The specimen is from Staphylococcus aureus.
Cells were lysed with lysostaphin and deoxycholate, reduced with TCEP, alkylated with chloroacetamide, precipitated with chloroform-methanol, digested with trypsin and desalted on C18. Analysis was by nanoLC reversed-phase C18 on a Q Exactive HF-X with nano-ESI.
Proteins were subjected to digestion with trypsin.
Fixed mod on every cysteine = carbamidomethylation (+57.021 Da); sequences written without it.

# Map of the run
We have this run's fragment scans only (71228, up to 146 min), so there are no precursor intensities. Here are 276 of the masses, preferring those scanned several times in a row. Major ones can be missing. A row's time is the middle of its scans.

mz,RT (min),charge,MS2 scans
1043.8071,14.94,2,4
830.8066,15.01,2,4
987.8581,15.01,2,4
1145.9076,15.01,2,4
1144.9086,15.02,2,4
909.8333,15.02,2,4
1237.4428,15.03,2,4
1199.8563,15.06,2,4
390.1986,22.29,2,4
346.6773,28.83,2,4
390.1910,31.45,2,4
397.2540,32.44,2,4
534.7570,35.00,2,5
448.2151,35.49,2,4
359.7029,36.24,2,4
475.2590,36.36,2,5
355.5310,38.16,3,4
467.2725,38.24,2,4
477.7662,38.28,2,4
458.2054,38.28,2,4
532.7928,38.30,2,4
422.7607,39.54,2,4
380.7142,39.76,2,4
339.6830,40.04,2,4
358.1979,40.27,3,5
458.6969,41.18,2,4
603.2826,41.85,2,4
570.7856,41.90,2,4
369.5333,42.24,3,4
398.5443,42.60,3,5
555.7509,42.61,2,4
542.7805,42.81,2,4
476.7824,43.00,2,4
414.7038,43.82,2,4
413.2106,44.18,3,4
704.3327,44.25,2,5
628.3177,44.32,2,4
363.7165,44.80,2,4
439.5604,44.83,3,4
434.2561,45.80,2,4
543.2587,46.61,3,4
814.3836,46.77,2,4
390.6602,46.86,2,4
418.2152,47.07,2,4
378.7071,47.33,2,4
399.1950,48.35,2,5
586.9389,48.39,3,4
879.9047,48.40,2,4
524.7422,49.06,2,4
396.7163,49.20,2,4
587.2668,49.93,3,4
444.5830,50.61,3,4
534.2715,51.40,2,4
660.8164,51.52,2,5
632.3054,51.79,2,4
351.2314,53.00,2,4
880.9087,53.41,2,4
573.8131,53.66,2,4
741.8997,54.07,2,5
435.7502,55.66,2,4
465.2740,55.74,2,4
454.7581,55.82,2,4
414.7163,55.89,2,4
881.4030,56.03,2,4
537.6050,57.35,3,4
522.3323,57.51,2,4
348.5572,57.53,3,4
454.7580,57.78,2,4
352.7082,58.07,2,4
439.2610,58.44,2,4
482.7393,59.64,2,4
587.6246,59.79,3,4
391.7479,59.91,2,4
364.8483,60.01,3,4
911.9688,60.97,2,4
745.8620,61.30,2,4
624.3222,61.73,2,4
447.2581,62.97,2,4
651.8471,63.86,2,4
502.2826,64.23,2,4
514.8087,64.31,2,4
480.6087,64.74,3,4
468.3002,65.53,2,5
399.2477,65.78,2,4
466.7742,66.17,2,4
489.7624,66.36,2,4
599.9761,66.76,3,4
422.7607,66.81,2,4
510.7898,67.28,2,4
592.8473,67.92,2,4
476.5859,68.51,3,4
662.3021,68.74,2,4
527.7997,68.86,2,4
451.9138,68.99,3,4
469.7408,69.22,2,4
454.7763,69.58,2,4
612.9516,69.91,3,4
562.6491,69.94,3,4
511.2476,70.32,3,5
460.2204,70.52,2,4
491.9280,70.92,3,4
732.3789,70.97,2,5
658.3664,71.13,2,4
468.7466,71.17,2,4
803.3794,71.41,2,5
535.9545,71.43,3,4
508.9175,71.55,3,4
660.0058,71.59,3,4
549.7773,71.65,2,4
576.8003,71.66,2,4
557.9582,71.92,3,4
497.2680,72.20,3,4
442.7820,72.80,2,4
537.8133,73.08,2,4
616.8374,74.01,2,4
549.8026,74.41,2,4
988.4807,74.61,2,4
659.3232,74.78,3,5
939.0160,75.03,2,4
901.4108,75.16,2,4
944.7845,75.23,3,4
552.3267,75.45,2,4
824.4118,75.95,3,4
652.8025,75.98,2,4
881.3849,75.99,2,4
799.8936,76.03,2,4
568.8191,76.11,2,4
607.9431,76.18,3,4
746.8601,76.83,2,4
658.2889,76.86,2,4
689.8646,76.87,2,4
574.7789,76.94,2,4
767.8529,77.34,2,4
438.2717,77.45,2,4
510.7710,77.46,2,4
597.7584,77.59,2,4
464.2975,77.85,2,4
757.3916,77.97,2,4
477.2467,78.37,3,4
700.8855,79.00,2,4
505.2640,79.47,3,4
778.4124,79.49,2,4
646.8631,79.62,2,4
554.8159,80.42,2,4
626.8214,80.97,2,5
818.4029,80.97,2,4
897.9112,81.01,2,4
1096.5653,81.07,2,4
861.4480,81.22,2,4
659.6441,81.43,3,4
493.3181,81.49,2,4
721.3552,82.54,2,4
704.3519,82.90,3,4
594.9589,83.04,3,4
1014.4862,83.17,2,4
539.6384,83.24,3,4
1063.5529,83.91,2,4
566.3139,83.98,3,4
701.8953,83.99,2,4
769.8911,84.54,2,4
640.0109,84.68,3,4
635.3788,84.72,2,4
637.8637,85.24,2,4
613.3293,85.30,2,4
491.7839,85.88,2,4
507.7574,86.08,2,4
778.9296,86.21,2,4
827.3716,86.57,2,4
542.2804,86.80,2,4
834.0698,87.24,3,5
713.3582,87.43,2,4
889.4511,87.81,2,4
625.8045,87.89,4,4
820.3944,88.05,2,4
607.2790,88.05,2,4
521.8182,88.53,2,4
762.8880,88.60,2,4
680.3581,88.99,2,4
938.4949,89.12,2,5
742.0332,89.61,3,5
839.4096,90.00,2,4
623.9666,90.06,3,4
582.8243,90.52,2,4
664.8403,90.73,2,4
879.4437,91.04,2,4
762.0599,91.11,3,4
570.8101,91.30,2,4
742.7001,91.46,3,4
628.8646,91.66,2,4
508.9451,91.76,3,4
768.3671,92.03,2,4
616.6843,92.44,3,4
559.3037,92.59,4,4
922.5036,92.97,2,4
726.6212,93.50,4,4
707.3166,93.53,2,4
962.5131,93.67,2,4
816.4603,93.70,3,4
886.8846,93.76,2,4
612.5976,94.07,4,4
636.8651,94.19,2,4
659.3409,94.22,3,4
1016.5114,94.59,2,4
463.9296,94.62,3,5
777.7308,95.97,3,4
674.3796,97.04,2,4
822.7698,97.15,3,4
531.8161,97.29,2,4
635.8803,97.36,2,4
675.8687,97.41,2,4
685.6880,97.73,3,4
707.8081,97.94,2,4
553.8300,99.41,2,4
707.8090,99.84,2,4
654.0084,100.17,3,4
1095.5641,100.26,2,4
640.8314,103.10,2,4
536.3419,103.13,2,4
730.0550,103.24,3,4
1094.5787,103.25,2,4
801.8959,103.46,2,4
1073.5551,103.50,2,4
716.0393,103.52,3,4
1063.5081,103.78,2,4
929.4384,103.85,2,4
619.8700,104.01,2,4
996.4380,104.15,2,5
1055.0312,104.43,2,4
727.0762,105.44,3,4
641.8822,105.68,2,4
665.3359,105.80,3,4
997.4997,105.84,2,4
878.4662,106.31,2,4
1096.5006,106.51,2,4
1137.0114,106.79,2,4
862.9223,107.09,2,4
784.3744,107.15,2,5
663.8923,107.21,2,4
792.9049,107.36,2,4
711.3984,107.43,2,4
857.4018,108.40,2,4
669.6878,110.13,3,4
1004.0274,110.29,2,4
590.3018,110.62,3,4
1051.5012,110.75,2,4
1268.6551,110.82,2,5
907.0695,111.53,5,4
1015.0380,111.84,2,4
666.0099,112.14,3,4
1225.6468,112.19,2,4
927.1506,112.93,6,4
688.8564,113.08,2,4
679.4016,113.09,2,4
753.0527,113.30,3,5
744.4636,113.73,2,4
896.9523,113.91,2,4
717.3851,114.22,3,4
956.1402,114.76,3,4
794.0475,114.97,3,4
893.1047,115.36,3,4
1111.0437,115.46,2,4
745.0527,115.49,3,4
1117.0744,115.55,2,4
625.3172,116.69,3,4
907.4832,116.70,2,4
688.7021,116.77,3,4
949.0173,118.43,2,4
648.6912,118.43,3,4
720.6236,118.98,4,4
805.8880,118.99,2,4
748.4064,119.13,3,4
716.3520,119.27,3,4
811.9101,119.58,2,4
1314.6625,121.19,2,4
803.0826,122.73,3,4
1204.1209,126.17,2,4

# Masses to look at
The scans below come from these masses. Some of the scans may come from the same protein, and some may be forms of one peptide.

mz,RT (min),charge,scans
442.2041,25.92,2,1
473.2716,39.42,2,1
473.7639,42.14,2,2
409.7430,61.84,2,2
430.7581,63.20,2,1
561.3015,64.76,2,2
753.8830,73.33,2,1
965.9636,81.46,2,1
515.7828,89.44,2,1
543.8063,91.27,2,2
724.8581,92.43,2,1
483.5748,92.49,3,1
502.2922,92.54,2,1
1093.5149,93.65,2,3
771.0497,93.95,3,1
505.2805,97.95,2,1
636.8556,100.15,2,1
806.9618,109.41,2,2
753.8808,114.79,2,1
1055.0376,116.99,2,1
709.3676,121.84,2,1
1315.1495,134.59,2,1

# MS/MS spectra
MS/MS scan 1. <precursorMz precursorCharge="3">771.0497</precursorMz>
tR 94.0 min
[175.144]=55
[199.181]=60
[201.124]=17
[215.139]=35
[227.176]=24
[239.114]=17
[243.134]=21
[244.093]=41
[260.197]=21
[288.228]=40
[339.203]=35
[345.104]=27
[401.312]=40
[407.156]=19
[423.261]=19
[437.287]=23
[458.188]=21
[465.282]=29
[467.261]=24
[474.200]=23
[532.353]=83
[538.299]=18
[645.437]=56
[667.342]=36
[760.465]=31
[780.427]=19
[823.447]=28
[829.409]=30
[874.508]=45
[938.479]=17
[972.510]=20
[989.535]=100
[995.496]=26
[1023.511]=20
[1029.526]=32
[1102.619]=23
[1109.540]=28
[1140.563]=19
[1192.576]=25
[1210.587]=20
Candidates: not identified

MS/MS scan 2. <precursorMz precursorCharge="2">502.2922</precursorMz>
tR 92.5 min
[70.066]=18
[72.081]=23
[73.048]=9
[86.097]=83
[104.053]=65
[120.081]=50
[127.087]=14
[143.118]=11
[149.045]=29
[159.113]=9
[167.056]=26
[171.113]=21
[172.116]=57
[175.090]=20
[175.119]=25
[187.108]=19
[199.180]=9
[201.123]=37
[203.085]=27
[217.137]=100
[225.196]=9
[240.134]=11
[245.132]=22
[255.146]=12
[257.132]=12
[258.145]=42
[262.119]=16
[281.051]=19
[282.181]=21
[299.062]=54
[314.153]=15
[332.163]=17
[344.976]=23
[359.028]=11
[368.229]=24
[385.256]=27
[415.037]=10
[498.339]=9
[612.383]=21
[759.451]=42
Candidates:
1. MIFNIPIR (prob. 99%)
From: Chorismate binding enzyme (BN1321_170047, A0A0U1MFT0)
Matched peaks: 70.07 (Imm-P), 86.10 (Imm-L/I), 104.05 (Imm-M), 120.08 (Imm-F), 175.12 (y1), 217.14 (a2), 245.13 (b2), 262.12 (internal FN), 368.23 (y3-17), 385.26 (y3), 498.34 (y4), 612.38 (y5), 759.45 (y6)

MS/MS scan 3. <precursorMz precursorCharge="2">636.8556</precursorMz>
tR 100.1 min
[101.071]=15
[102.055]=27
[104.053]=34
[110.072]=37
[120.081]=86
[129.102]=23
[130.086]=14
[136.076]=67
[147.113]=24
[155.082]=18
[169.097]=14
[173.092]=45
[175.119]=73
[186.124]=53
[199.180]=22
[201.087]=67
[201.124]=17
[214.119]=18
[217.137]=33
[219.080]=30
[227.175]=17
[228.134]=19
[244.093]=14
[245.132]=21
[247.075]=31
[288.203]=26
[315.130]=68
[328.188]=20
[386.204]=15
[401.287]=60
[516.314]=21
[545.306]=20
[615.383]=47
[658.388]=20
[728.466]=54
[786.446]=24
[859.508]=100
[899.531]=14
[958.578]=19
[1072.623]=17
Candidates:
1. AENVMIVDLLR (prob. 99%)
From: Chorismate binding enzyme (BN1321_170047, A0A0U1MFT0)
Matched peaks: 102.06 (Imm-E), 104.05 (Imm-M), 173.09 (a2), 175.12 (y1), 186.12 (internal NV-28), 199.18 (internal LL-28), 201.09 (b2), 214.12 (internal NV), 217.14 (internal MI-28), 227.18 (internal LL), 244.09 (internal EN), 245.13 (internal MI), 288.20 (y2), 315.13 (b3), 328.19 (internal IVD), 401.29 (y3), 516.31 (y4), 615.38 (y5), 728.47 (y6), 859.51 (y7), 958.58 (y8), 1072.62 (y9)

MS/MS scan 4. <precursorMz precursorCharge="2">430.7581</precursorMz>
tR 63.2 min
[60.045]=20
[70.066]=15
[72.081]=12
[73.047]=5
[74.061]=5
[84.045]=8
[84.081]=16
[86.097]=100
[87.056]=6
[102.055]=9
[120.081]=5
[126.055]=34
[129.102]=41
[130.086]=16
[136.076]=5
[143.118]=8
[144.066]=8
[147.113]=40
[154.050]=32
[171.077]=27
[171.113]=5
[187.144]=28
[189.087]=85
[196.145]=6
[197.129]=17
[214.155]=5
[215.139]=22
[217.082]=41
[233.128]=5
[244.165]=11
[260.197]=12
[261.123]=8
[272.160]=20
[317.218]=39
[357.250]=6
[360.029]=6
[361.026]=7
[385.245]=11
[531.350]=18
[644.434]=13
Candidates:
1. SEITIGLK (prob. 99%)
From: UDP-N-acetylmuramoyl-tripeptide--D-alanyl-D-alanine ligase (murF, A0AAU9GYI4)
Matched peaks: 60.05 (a1), 74.06 (Imm-T), 84.05 (Imm-E-18), 84.08 (Imm-K-17), 86.10 (Imm-L/I), 102.06 (Imm-E), 129.10 (y1-18), 130.09 (y1-17), 143.12 (internal IG-28), 147.11 (y1), 171.11 (internal IG), 187.14 (internal IT-28), 189.09 (a2), 197.13 (internal IT-18), 215.14 (internal IT), 217.08 (b2), 260.20 (y2), 272.16 (internal TIG), 317.22 (y3), 385.25 (internal ITIG), 531.35 (y5), 644.43 (y6)

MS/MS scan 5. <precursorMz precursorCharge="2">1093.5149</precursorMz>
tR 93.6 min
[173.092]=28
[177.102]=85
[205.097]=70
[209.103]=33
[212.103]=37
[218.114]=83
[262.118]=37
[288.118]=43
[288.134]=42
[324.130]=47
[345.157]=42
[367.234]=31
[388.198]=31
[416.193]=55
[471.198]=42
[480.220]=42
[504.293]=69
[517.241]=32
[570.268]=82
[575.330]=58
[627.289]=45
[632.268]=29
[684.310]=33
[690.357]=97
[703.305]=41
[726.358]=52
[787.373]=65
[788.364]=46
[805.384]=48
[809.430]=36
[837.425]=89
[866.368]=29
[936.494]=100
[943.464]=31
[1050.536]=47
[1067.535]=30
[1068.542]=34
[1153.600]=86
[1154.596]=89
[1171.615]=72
Candidates: unidentified

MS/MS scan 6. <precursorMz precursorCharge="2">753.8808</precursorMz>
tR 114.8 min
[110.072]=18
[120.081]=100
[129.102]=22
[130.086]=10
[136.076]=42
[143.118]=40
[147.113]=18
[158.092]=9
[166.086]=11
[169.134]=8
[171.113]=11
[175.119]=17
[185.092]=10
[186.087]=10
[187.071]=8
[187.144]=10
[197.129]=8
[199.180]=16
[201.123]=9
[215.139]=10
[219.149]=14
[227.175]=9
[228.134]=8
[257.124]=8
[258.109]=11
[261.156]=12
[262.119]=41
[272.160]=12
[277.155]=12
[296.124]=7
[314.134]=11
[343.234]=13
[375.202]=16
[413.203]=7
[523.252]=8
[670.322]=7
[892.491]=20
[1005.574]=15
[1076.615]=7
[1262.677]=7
Candidates: no peptide assigned

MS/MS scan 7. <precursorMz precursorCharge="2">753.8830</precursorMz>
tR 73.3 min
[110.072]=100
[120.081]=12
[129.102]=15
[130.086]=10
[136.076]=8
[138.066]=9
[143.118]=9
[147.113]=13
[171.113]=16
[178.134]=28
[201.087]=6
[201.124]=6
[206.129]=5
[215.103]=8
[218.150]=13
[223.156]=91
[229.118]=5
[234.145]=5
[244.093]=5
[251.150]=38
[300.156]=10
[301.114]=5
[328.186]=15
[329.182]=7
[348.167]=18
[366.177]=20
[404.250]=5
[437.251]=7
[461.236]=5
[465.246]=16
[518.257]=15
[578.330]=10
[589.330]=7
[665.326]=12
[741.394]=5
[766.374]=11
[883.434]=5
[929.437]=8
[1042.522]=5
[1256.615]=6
Candidates:
1. HIDVLYTFGNEAK (prob. 99%)
From: UDP-N-acetylmuramoyl-tripeptide--D-alanyl-D-alanine ligase (murF, A0AAU9GYI4)
Matched peaks: 110.07 (Imm-H), 120.08 (Imm-F), 129.10 (y1-18), 130.09 (y1-17), 136.08 (Imm-Y), 147.11 (y1), 201.09 (internal EA), 201.12 (y2-17), 215.10 (internal DV), 218.15 (y2), 223.16 (a2), 229.12 (internal ID), 244.09 (internal NE), 251.15 (b2), 301.11 (internal GNE), 328.19 (internal IDV), 329.18 (y3-18), 348.17 (b3-18), 366.18 (b3), 437.25 (a4), 461.24 (y4), 465.25 (b4), 518.26 (y5), 578.33 (b5), 665.33 (y6), 741.39 (b6), 766.37 (y7), 929.44 (y8), 1042.52 (y9), 1256.62 (y11)

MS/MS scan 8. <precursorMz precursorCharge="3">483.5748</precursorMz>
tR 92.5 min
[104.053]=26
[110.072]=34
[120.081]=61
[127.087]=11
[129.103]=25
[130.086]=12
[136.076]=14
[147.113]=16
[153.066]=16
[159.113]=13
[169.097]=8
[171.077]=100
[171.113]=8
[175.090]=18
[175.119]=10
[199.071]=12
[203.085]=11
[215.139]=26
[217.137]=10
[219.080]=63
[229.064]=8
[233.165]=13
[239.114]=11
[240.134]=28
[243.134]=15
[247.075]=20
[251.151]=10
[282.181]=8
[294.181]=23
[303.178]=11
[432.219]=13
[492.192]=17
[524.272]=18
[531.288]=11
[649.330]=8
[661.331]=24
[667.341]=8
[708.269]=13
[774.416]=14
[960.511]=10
Candidates:
1. DMIESVLHTEFK (prob. 99%)
From: UDP-N-acetylmuramoyl-tripeptide--D-alanyl-D-alanine ligase (murF, A0AAU9GYI4)
Matched peaks: 104.05 (Imm-M), 110.07 (Imm-H), 120.08 (Imm-F), 129.10 (y1-18), 130.09 (y1-17), 147.11 (y1), 215.14 (internal IE-28), 219.08 (a2), 229.06 (b2-18), 239.11 (internal HT), 243.13 (internal IE), 247.08 (b2), 251.15 (internal LH), 294.18 (y2), 524.27 (y4), 661.33 (y5), 667.34 (y11^2), 774.42 (y6), 960.51 (y8)

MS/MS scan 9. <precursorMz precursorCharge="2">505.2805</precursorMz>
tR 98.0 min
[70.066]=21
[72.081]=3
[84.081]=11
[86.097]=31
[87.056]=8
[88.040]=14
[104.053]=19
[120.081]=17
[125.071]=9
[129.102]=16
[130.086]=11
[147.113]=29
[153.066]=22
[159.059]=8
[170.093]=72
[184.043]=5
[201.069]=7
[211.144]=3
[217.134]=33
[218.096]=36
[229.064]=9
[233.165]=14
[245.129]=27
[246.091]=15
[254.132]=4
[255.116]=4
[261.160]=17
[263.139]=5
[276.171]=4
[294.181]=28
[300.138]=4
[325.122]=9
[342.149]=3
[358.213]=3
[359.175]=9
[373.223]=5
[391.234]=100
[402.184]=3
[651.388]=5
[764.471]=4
Candidates:
1. NMLFIPFK (prob. 99%)
From: UDP-N-acetylmuramoyl-tripeptide--D-alanyl-D-alanine ligase (murF, A0AAU9GYI4)
Matched peaks: 70.07 (Imm-P), 84.08 (Imm-K-17), 86.10 (Imm-L/I), 87.06 (a1), 104.05 (Imm-M), 120.08 (Imm-F), 129.10 (y1-18), 130.09 (y1-17), 147.11 (y1), 211.14 (internal IP), 217.13 (internal PF-28), 218.10 (a2), 229.06 (b2-17), 233.17 (internal LF-28), 245.13 (internal PF), 246.09 (b2), 261.16 (internal LF), 276.17 (y2-18), 294.18 (y2), 342.15 (b3-17), 358.21 (internal FIP), 359.18 (b3), 373.22 (y3-18), 391.23 (y3), 651.39 (y5), 764.47 (y6)

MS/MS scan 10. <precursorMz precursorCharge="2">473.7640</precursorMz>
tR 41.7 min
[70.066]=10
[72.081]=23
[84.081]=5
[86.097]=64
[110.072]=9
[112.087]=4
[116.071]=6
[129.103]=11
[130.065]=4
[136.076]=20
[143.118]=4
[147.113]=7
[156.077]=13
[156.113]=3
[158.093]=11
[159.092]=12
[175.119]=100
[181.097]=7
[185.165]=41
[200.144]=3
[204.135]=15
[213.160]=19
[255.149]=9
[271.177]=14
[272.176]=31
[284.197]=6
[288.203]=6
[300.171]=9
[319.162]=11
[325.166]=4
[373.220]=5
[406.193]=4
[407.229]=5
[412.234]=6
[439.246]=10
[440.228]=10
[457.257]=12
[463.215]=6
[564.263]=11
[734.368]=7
Candidates:
1. VIAVTGSN(deam)GK (prob. 99%)
From: UDP-N-acetylmuramoyl-tripeptide--D-alanyl-D-alanine ligase (murF, A0AAU9GYI4)
Matched peaks: 72.08 (Imm-V), 84.08 (Imm-K-17), 86.10 (Imm-L/I), 129.10 (y1-18), 147.11 (y1), 185.17 (a2), 204.14 (y2), 213.16 (b2), 284.20 (b3), 319.16 (y3), 406.19 (y4), 463.22 (y5), 564.26 (y6), 734.37 (y8)

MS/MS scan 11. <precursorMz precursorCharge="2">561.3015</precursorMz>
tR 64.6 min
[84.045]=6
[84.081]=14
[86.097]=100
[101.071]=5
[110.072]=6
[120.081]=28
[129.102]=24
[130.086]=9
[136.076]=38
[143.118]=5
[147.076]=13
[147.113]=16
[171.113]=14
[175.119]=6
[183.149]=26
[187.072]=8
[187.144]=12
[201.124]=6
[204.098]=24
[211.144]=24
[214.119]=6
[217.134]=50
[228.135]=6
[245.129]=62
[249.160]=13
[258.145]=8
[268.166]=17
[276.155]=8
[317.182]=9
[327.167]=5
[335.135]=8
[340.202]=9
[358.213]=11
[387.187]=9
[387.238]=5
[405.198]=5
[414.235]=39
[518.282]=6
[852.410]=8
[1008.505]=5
Candidates:
1. IGVGNYLEEK (prob. 90%)
From: UDP-N-acetylmuramoyl-tripeptide--D-alanyl-D-alanine ligase (murF, A0AAU9GYI4)
Matched peaks: 84.05 (Imm-E-18), 84.08 (Imm-K-17), 86.10 (Imm-L/I), 129.10 (y1-18), 130.09 (y1-17), 136.08 (Imm-Y), 143.12 (a2), 147.11 (y1), 171.11 (b2), 214.12 (internal GVG), 258.15 (y2-18), 276.16 (y2), 335.14 (internal GNY), 387.19 (y3-18), 405.20 (y3), 518.28 (y4), 852.41 (y7), 1008.51 (y9)

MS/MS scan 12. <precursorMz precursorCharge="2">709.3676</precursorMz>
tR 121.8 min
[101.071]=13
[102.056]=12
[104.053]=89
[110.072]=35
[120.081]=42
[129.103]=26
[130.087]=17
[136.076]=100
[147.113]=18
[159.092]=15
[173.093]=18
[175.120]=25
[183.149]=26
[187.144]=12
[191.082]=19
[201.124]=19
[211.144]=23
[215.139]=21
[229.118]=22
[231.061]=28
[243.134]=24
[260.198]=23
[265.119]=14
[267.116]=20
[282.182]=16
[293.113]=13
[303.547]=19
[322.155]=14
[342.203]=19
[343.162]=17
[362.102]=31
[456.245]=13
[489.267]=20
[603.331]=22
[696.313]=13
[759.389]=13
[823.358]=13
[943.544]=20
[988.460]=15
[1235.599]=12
Candidates:
1. DDMIEVLINDLK (prob. 99%)
From: UDP-N-acetylmuramoyl-tripeptide--D-alanyl-D-alanine ligase (murF, A0AAU9GYI4)
Matched peaks: 102.06 (Imm-E), 104.05 (Imm-M), 129.10 (y1-18), 130.09 (y1-17), 147.11 (y1), 231.06 (b2), 260.20 (y2), 342.20 (internal IEV), 343.16 (internal IND), 362.10 (b3), 456.25 (internal LIND), 489.27 (y4), 943.54 (y8)

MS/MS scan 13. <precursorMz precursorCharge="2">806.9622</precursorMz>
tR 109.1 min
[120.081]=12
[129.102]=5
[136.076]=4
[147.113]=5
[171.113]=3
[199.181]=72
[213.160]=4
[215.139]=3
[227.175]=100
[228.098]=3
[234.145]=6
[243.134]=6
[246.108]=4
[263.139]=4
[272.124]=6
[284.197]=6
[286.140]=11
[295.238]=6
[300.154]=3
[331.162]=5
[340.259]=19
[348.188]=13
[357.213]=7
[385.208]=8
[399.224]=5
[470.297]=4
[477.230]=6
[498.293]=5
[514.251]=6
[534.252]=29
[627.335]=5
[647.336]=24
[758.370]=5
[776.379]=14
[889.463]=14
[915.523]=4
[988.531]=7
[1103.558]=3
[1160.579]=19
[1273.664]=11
Candidates:
1. ILILGDVLELGENSK (prob. 99%)
From: UDP-N-acetylmuramoyl-tripeptide--D-alanyl-D-alanine ligase (murF, A0AAU9GYI4)
Matched peaks: 129.10 (y1-18), 147.11 (y1), 171.11 (internal LG), 199.18 (a2), 213.16 (internal VL), 215.14 (internal LE-28), 227.18 (b2), 234.15 (y2), 243.13 (internal LE), 272.12 (internal GDV), 284.20 (internal ILG), 286.14 (internal LGD), 300.15 (internal ELG), 331.16 (y3-17), 340.26 (b3), 348.19 (y3), 385.21 (internal LGDV), 399.22 (internal ILGD), 477.23 (y4), 534.25 (y5), 647.34 (y6), 758.37 (y7-18), 776.38 (y7), 889.46 (y8), 988.53 (y9), 1103.56 (y10), 1160.58 (y11), 1273.66 (y12)

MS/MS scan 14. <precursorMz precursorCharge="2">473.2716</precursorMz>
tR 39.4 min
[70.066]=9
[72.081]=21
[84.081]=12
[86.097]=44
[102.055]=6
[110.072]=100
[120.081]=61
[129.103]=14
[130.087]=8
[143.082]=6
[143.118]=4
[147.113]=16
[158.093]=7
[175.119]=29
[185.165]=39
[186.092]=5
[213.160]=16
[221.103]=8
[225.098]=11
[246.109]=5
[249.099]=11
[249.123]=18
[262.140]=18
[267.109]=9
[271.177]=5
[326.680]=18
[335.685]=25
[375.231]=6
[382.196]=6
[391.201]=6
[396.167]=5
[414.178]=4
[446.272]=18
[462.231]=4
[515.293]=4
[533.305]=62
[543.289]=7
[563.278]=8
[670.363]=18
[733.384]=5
Against scan 10, the neutral mass is about 0.98 Da lighter. Recurring here: that scan's b2 and y1. Moved by the same mass: scan 10's y5 to 462.23, y6 to 563.28, y8 to 733.38.
Candidates:
1. VIAVTGSNGK (prob. 90%)
From: UDP-N-acetylmuramoyl-tripeptide--D-alanyl-D-alanine ligase (murF, A0AAU9GYI4)
Matched peaks: 72.08 (Imm-V), 84.08 (Imm-K-17), 86.10 (Imm-L/I), 129.10 (y1-18), 130.09 (y1-17), 147.11 (y1), 185.17 (a2), 213.16 (b2), 246.11 (internal TGS), 462.23 (y5), 563.28 (y6), 733.38 (y8)

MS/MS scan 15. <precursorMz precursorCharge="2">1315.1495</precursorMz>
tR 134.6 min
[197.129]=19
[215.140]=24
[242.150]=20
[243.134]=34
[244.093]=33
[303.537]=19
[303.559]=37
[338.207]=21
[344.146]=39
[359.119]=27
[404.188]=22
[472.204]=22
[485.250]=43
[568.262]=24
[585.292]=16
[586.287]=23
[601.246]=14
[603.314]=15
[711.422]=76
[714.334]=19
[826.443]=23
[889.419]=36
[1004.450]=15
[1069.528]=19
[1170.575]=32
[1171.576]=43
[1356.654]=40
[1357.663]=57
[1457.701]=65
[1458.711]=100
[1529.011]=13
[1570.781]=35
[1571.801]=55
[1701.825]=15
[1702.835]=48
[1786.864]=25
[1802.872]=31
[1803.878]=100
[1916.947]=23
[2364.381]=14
Candidates: unknown

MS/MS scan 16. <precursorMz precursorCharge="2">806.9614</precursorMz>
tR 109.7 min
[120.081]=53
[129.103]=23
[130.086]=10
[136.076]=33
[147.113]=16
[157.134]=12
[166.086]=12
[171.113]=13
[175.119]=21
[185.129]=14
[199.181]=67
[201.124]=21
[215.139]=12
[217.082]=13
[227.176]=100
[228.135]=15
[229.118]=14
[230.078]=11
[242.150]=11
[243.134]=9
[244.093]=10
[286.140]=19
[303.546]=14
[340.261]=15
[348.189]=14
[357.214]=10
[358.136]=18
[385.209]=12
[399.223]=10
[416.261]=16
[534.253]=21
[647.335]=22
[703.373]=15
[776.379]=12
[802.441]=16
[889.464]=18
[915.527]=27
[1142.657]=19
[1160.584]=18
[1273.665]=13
The same precursor as scan 13. Shared peaks include scan 13's y1, y3, y5, y6, y7, y8, y11 and y12.
Candidates:
1. ILILGDVLELGENSK (prob. 99%)
From: UDP-N-acetylmuramoyl-tripeptide--D-alanyl-D-alanine ligase (murF, A0AAU9GYI4)
Matched peaks: 129.10 (y1-18), 130.09 (y1-17), 147.11 (y1), 171.11 (internal LG), 199.18 (a2), 215.14 (internal LE-28), 227.18 (b2), 243.13 (internal LE), 244.09 (internal EN), 286.14 (internal LGD), 340.26 (b3), 348.19 (y3), 385.21 (internal LGDV), 399.22 (internal ILGD), 534.25 (y5), 647.34 (y6), 776.38 (y7), 889.46 (y8), 1160.58 (y11), 1273.67 (y12)

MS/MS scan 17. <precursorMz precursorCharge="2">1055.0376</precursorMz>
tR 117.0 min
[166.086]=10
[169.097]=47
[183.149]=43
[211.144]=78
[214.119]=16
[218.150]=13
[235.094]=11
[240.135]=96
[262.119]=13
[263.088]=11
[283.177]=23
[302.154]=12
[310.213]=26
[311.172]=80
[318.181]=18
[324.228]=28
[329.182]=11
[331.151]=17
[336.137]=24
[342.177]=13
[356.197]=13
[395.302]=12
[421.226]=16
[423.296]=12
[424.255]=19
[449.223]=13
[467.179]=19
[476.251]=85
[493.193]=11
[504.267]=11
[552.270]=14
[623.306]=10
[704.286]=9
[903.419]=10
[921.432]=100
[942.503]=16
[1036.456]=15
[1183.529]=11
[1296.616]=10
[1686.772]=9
Candidates:
1. LPLVNFELFDPSNFEEAK (prob. 90%)
From: DUF5081 family protein (M1K003_0462, A0A9N8NRZ8)
Matched peaks: 183.15 (a2), 211.14 (b2), 218.15 (y2), 310.21 (internal PLV), 324.23 (b3), 329.18 (y3-18), 395.30 (a4), 423.30 (b4), 424.26 (internal PLVN), 623.31 (y5), 704.29 (internal PSNFEE), 903.42 (y8-18), 921.43 (y8), 1036.46 (y9), 1183.53 (y10), 1296.62 (y11), 1686.77 (y14)

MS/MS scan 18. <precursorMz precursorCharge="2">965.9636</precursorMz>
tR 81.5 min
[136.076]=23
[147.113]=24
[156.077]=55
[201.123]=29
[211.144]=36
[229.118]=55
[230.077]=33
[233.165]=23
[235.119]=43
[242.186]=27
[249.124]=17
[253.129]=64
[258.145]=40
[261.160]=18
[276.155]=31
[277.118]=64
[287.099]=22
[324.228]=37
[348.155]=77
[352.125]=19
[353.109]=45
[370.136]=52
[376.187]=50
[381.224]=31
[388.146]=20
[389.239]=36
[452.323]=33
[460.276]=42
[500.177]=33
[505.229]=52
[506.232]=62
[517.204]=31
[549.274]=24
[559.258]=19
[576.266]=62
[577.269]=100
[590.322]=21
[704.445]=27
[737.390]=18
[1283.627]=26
Candidates:
1. DNGTFIYDGDEPLLKPH (prob. 99%)
From: UDP-N-acetylmuramoyl-tripeptide--D-alanyl-D-alanine ligase (murF, A0AAU9GYI4)
Matched peaks: 136.08 (Imm-Y), 156.08 (y1), 230.08 (b2), 235.12 (y2-18), 253.13 (y2), 287.10 (b3), 324.23 (internal PLL), 370.14 (b4-18), 381.22 (y3), 388.15 (b4), 452.32 (internal PLLK), 517.20 (b5-18), 704.45 (y6), 1283.63 (y11)

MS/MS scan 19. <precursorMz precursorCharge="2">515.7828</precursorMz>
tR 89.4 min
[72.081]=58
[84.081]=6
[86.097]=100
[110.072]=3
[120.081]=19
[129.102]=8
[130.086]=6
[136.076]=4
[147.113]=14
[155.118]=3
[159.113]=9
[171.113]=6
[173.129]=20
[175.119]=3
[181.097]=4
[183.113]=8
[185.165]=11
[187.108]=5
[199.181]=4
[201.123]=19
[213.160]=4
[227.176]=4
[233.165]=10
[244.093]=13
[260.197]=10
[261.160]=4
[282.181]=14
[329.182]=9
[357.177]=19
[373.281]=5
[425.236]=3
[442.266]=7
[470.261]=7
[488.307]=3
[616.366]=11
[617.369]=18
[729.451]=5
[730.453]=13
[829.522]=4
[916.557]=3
Candidates: no peptide assigned

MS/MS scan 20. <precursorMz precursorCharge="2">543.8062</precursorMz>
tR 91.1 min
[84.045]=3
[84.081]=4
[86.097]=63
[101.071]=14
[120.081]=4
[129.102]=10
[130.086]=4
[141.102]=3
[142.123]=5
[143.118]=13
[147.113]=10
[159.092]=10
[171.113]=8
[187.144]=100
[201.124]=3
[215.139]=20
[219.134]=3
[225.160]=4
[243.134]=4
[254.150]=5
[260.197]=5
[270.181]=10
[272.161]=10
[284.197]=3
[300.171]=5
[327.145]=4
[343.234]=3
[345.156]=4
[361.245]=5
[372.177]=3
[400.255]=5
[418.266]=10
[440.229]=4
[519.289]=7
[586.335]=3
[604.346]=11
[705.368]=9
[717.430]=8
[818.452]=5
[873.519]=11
Candidates:
1. LEEVVNALIS (prob. 30%)
2. anything else (prob. 70%)
From: UDP-N-acetylmuramoyl-tripeptide--D-alanyl-D-alanine ligase (murF, A0AAU9GYI4), if the peptide is right
Matched peaks: 84.05 (Imm-E-18), 86.10 (Imm-L/I), 201.12 (y2-18), 215.14 (a2), 219.13 (y2), 243.13 (b2), 372.18 (b3)

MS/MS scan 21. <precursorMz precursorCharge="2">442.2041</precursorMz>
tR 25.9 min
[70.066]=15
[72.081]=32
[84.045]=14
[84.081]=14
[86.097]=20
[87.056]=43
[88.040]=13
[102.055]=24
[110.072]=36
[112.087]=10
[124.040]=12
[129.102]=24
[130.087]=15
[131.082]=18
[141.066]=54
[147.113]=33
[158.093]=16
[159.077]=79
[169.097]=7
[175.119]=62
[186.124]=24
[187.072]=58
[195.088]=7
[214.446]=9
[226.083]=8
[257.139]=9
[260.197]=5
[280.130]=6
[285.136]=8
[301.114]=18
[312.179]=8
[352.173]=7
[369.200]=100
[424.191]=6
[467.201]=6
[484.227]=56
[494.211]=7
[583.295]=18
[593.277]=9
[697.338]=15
Candidates:
1. GENVDGHR (prob. 99%)
From: UDP-N-acetylmuramoyl-tripeptide--D-alanyl-D-alanine ligase (murF, A0AAU9GYI4)
Matched peaks: 72.08 (Imm-V), 84.05 (Imm-E-18), 87.06 (Imm-N), 88.04 (Imm-D), 102.06 (Imm-E), 110.07 (Imm-H), 112.09 (Imm-R-17), 158.09 (y1-17), 159.08 (a2), 175.12 (y1), 187.07 (b2), 195.09 (internal GH), 301.11 (b3), 312.18 (y2), 352.17 (y3-17), 369.20 (y3), 467.20 (y4-17), 484.23 (y4), 583.30 (y5), 697.34 (y6)

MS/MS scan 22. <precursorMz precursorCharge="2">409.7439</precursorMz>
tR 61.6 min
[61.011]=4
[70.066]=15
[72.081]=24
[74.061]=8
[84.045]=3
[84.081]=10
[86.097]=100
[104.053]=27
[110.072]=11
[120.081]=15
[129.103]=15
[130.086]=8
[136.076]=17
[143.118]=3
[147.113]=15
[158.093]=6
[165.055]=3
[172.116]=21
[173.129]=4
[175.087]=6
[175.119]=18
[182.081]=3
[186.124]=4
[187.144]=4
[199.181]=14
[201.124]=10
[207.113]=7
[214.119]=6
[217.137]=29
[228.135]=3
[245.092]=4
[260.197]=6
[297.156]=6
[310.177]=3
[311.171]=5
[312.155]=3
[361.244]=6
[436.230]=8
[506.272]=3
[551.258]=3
Candidates:
1. MINVTLK (prob. 75%)
2. anything else (prob. 25%)
From: UDP-N-acetylmuramoyl-tripeptide--D-alanyl-D-alanine ligase (murF, A0AAU9GYI4), if the peptide is right
Matched peaks: 72.08 (Imm-V), 74.06 (Imm-T), 84.08 (Imm-K-17), 86.10 (Imm-L/I), 104.05 (Imm-M), 129.10 (y1-18), 130.09 (y1-17), 147.11 (y1), 173.13 (internal VT-28), 186.12 (internal NV-28), 201.12 (internal VT), 214.12 (internal NV), 217.14 (a2), 228.14 (internal IN), 260.20 (y2), 361.24 (y3)

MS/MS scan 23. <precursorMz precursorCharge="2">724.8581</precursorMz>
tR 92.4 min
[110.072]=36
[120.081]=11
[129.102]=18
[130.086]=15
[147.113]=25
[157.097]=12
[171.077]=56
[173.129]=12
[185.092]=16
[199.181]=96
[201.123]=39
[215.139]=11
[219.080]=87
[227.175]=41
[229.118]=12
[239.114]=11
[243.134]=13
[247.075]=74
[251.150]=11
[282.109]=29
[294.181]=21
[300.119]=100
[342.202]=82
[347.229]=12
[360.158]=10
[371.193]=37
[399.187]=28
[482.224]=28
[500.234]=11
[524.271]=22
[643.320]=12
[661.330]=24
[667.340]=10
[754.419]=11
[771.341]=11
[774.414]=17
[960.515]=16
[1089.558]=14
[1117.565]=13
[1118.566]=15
The same neutral mass as scan 8, in a different charge state and at about the same time. Shared peaks include that scan's b2, y1, y2, y4, y5, y6, y8 and y11^2.
Candidates:
1. DMIESVLHTEFK (prob. 99%)
From: UDP-N-acetylmuramoyl-tripeptide--D-alanyl-D-alanine ligase (murF, A0AAU9GYI4)
Matched peaks: 110.07 (Imm-H), 120.08 (Imm-F), 129.10 (y1-18), 130.09 (y1-17), 147.11 (y1), 219.08 (a2), 247.08 (b2), 294.18 (y2), 360.16 (b3), 524.27 (y4), 643.32 (y5-18), 661.33 (y5), 667.34 (y11^2), 774.41 (y6), 960.52 (y8), 1089.56 (y9)
Probably mixed in: IIDIPSDVTVTFDGNHVTVK/3 at m/z 724.05, with 227.18 (b2), 342.20 (b3), 347.23 (y3), 754.42 (y7), 1117.57 (y10)

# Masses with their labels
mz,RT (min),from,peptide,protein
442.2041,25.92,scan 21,GENVDGHR,murF
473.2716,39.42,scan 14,VIAVTGSNGK,murF
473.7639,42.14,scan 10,VIAVTGSN(deam)GK,murF
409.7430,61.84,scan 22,MINVTLK (uncertain),"murF, if the peptide is right"
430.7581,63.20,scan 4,SEITIGLK,murF
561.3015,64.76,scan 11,IGVGNYLEEK,murF
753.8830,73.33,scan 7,HIDVLYTFGNEAK,murF
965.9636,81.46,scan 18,DNGTFIYDGDEPLLKPH,murF
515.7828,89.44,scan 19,no label,-
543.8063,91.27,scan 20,LEEVVNALIS (only a guess),"murF, if the peptide is right"
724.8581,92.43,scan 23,DMIESVLHTEFK,murF
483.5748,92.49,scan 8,DMIESVLHTEFK,murF
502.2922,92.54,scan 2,MIFNIPIR,Chorismate binding enzyme (A0A0U1MFT0)
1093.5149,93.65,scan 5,no label,-
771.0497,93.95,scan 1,no label,-
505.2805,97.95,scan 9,NMLFIPFK,murF
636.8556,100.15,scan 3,AENVMIVDLLR,Chorismate binding enzyme (A0A0U1MFT0)
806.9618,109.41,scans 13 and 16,ILILGDVLELGENSK,murF
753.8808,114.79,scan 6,no label,-
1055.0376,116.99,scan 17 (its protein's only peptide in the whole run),LPLVNFELFDPSNFEEAK,DUF5081 family protein (A0A9N8NRZ8) (rests on one peptide)
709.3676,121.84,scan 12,DDMIEVLINDLK,murF
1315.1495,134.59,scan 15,no label,-

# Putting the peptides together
- Scans 2 and 3: 2 peptides of Chorismate binding enzyme (BN1321_170047, A0A0U1MFT0). These scans cover residues 232-242 and 336-343 of its 383 residues.
- Scans 4, 7, 8, 9, 10, 11, 12, 13, 14, 16, 18, 21 and 23: 10 peptides of UDP-N-acetylmuramoyl-tripeptide--D-alanyl-D-alanine ligase (murF, A0AAU9GYI4). These scans cover residues 39-54, 108-117, 122-133, 209-233, 357-371, 375-397 and 417-428 of its 452 residues. Scans 20 and 22 may belong here too.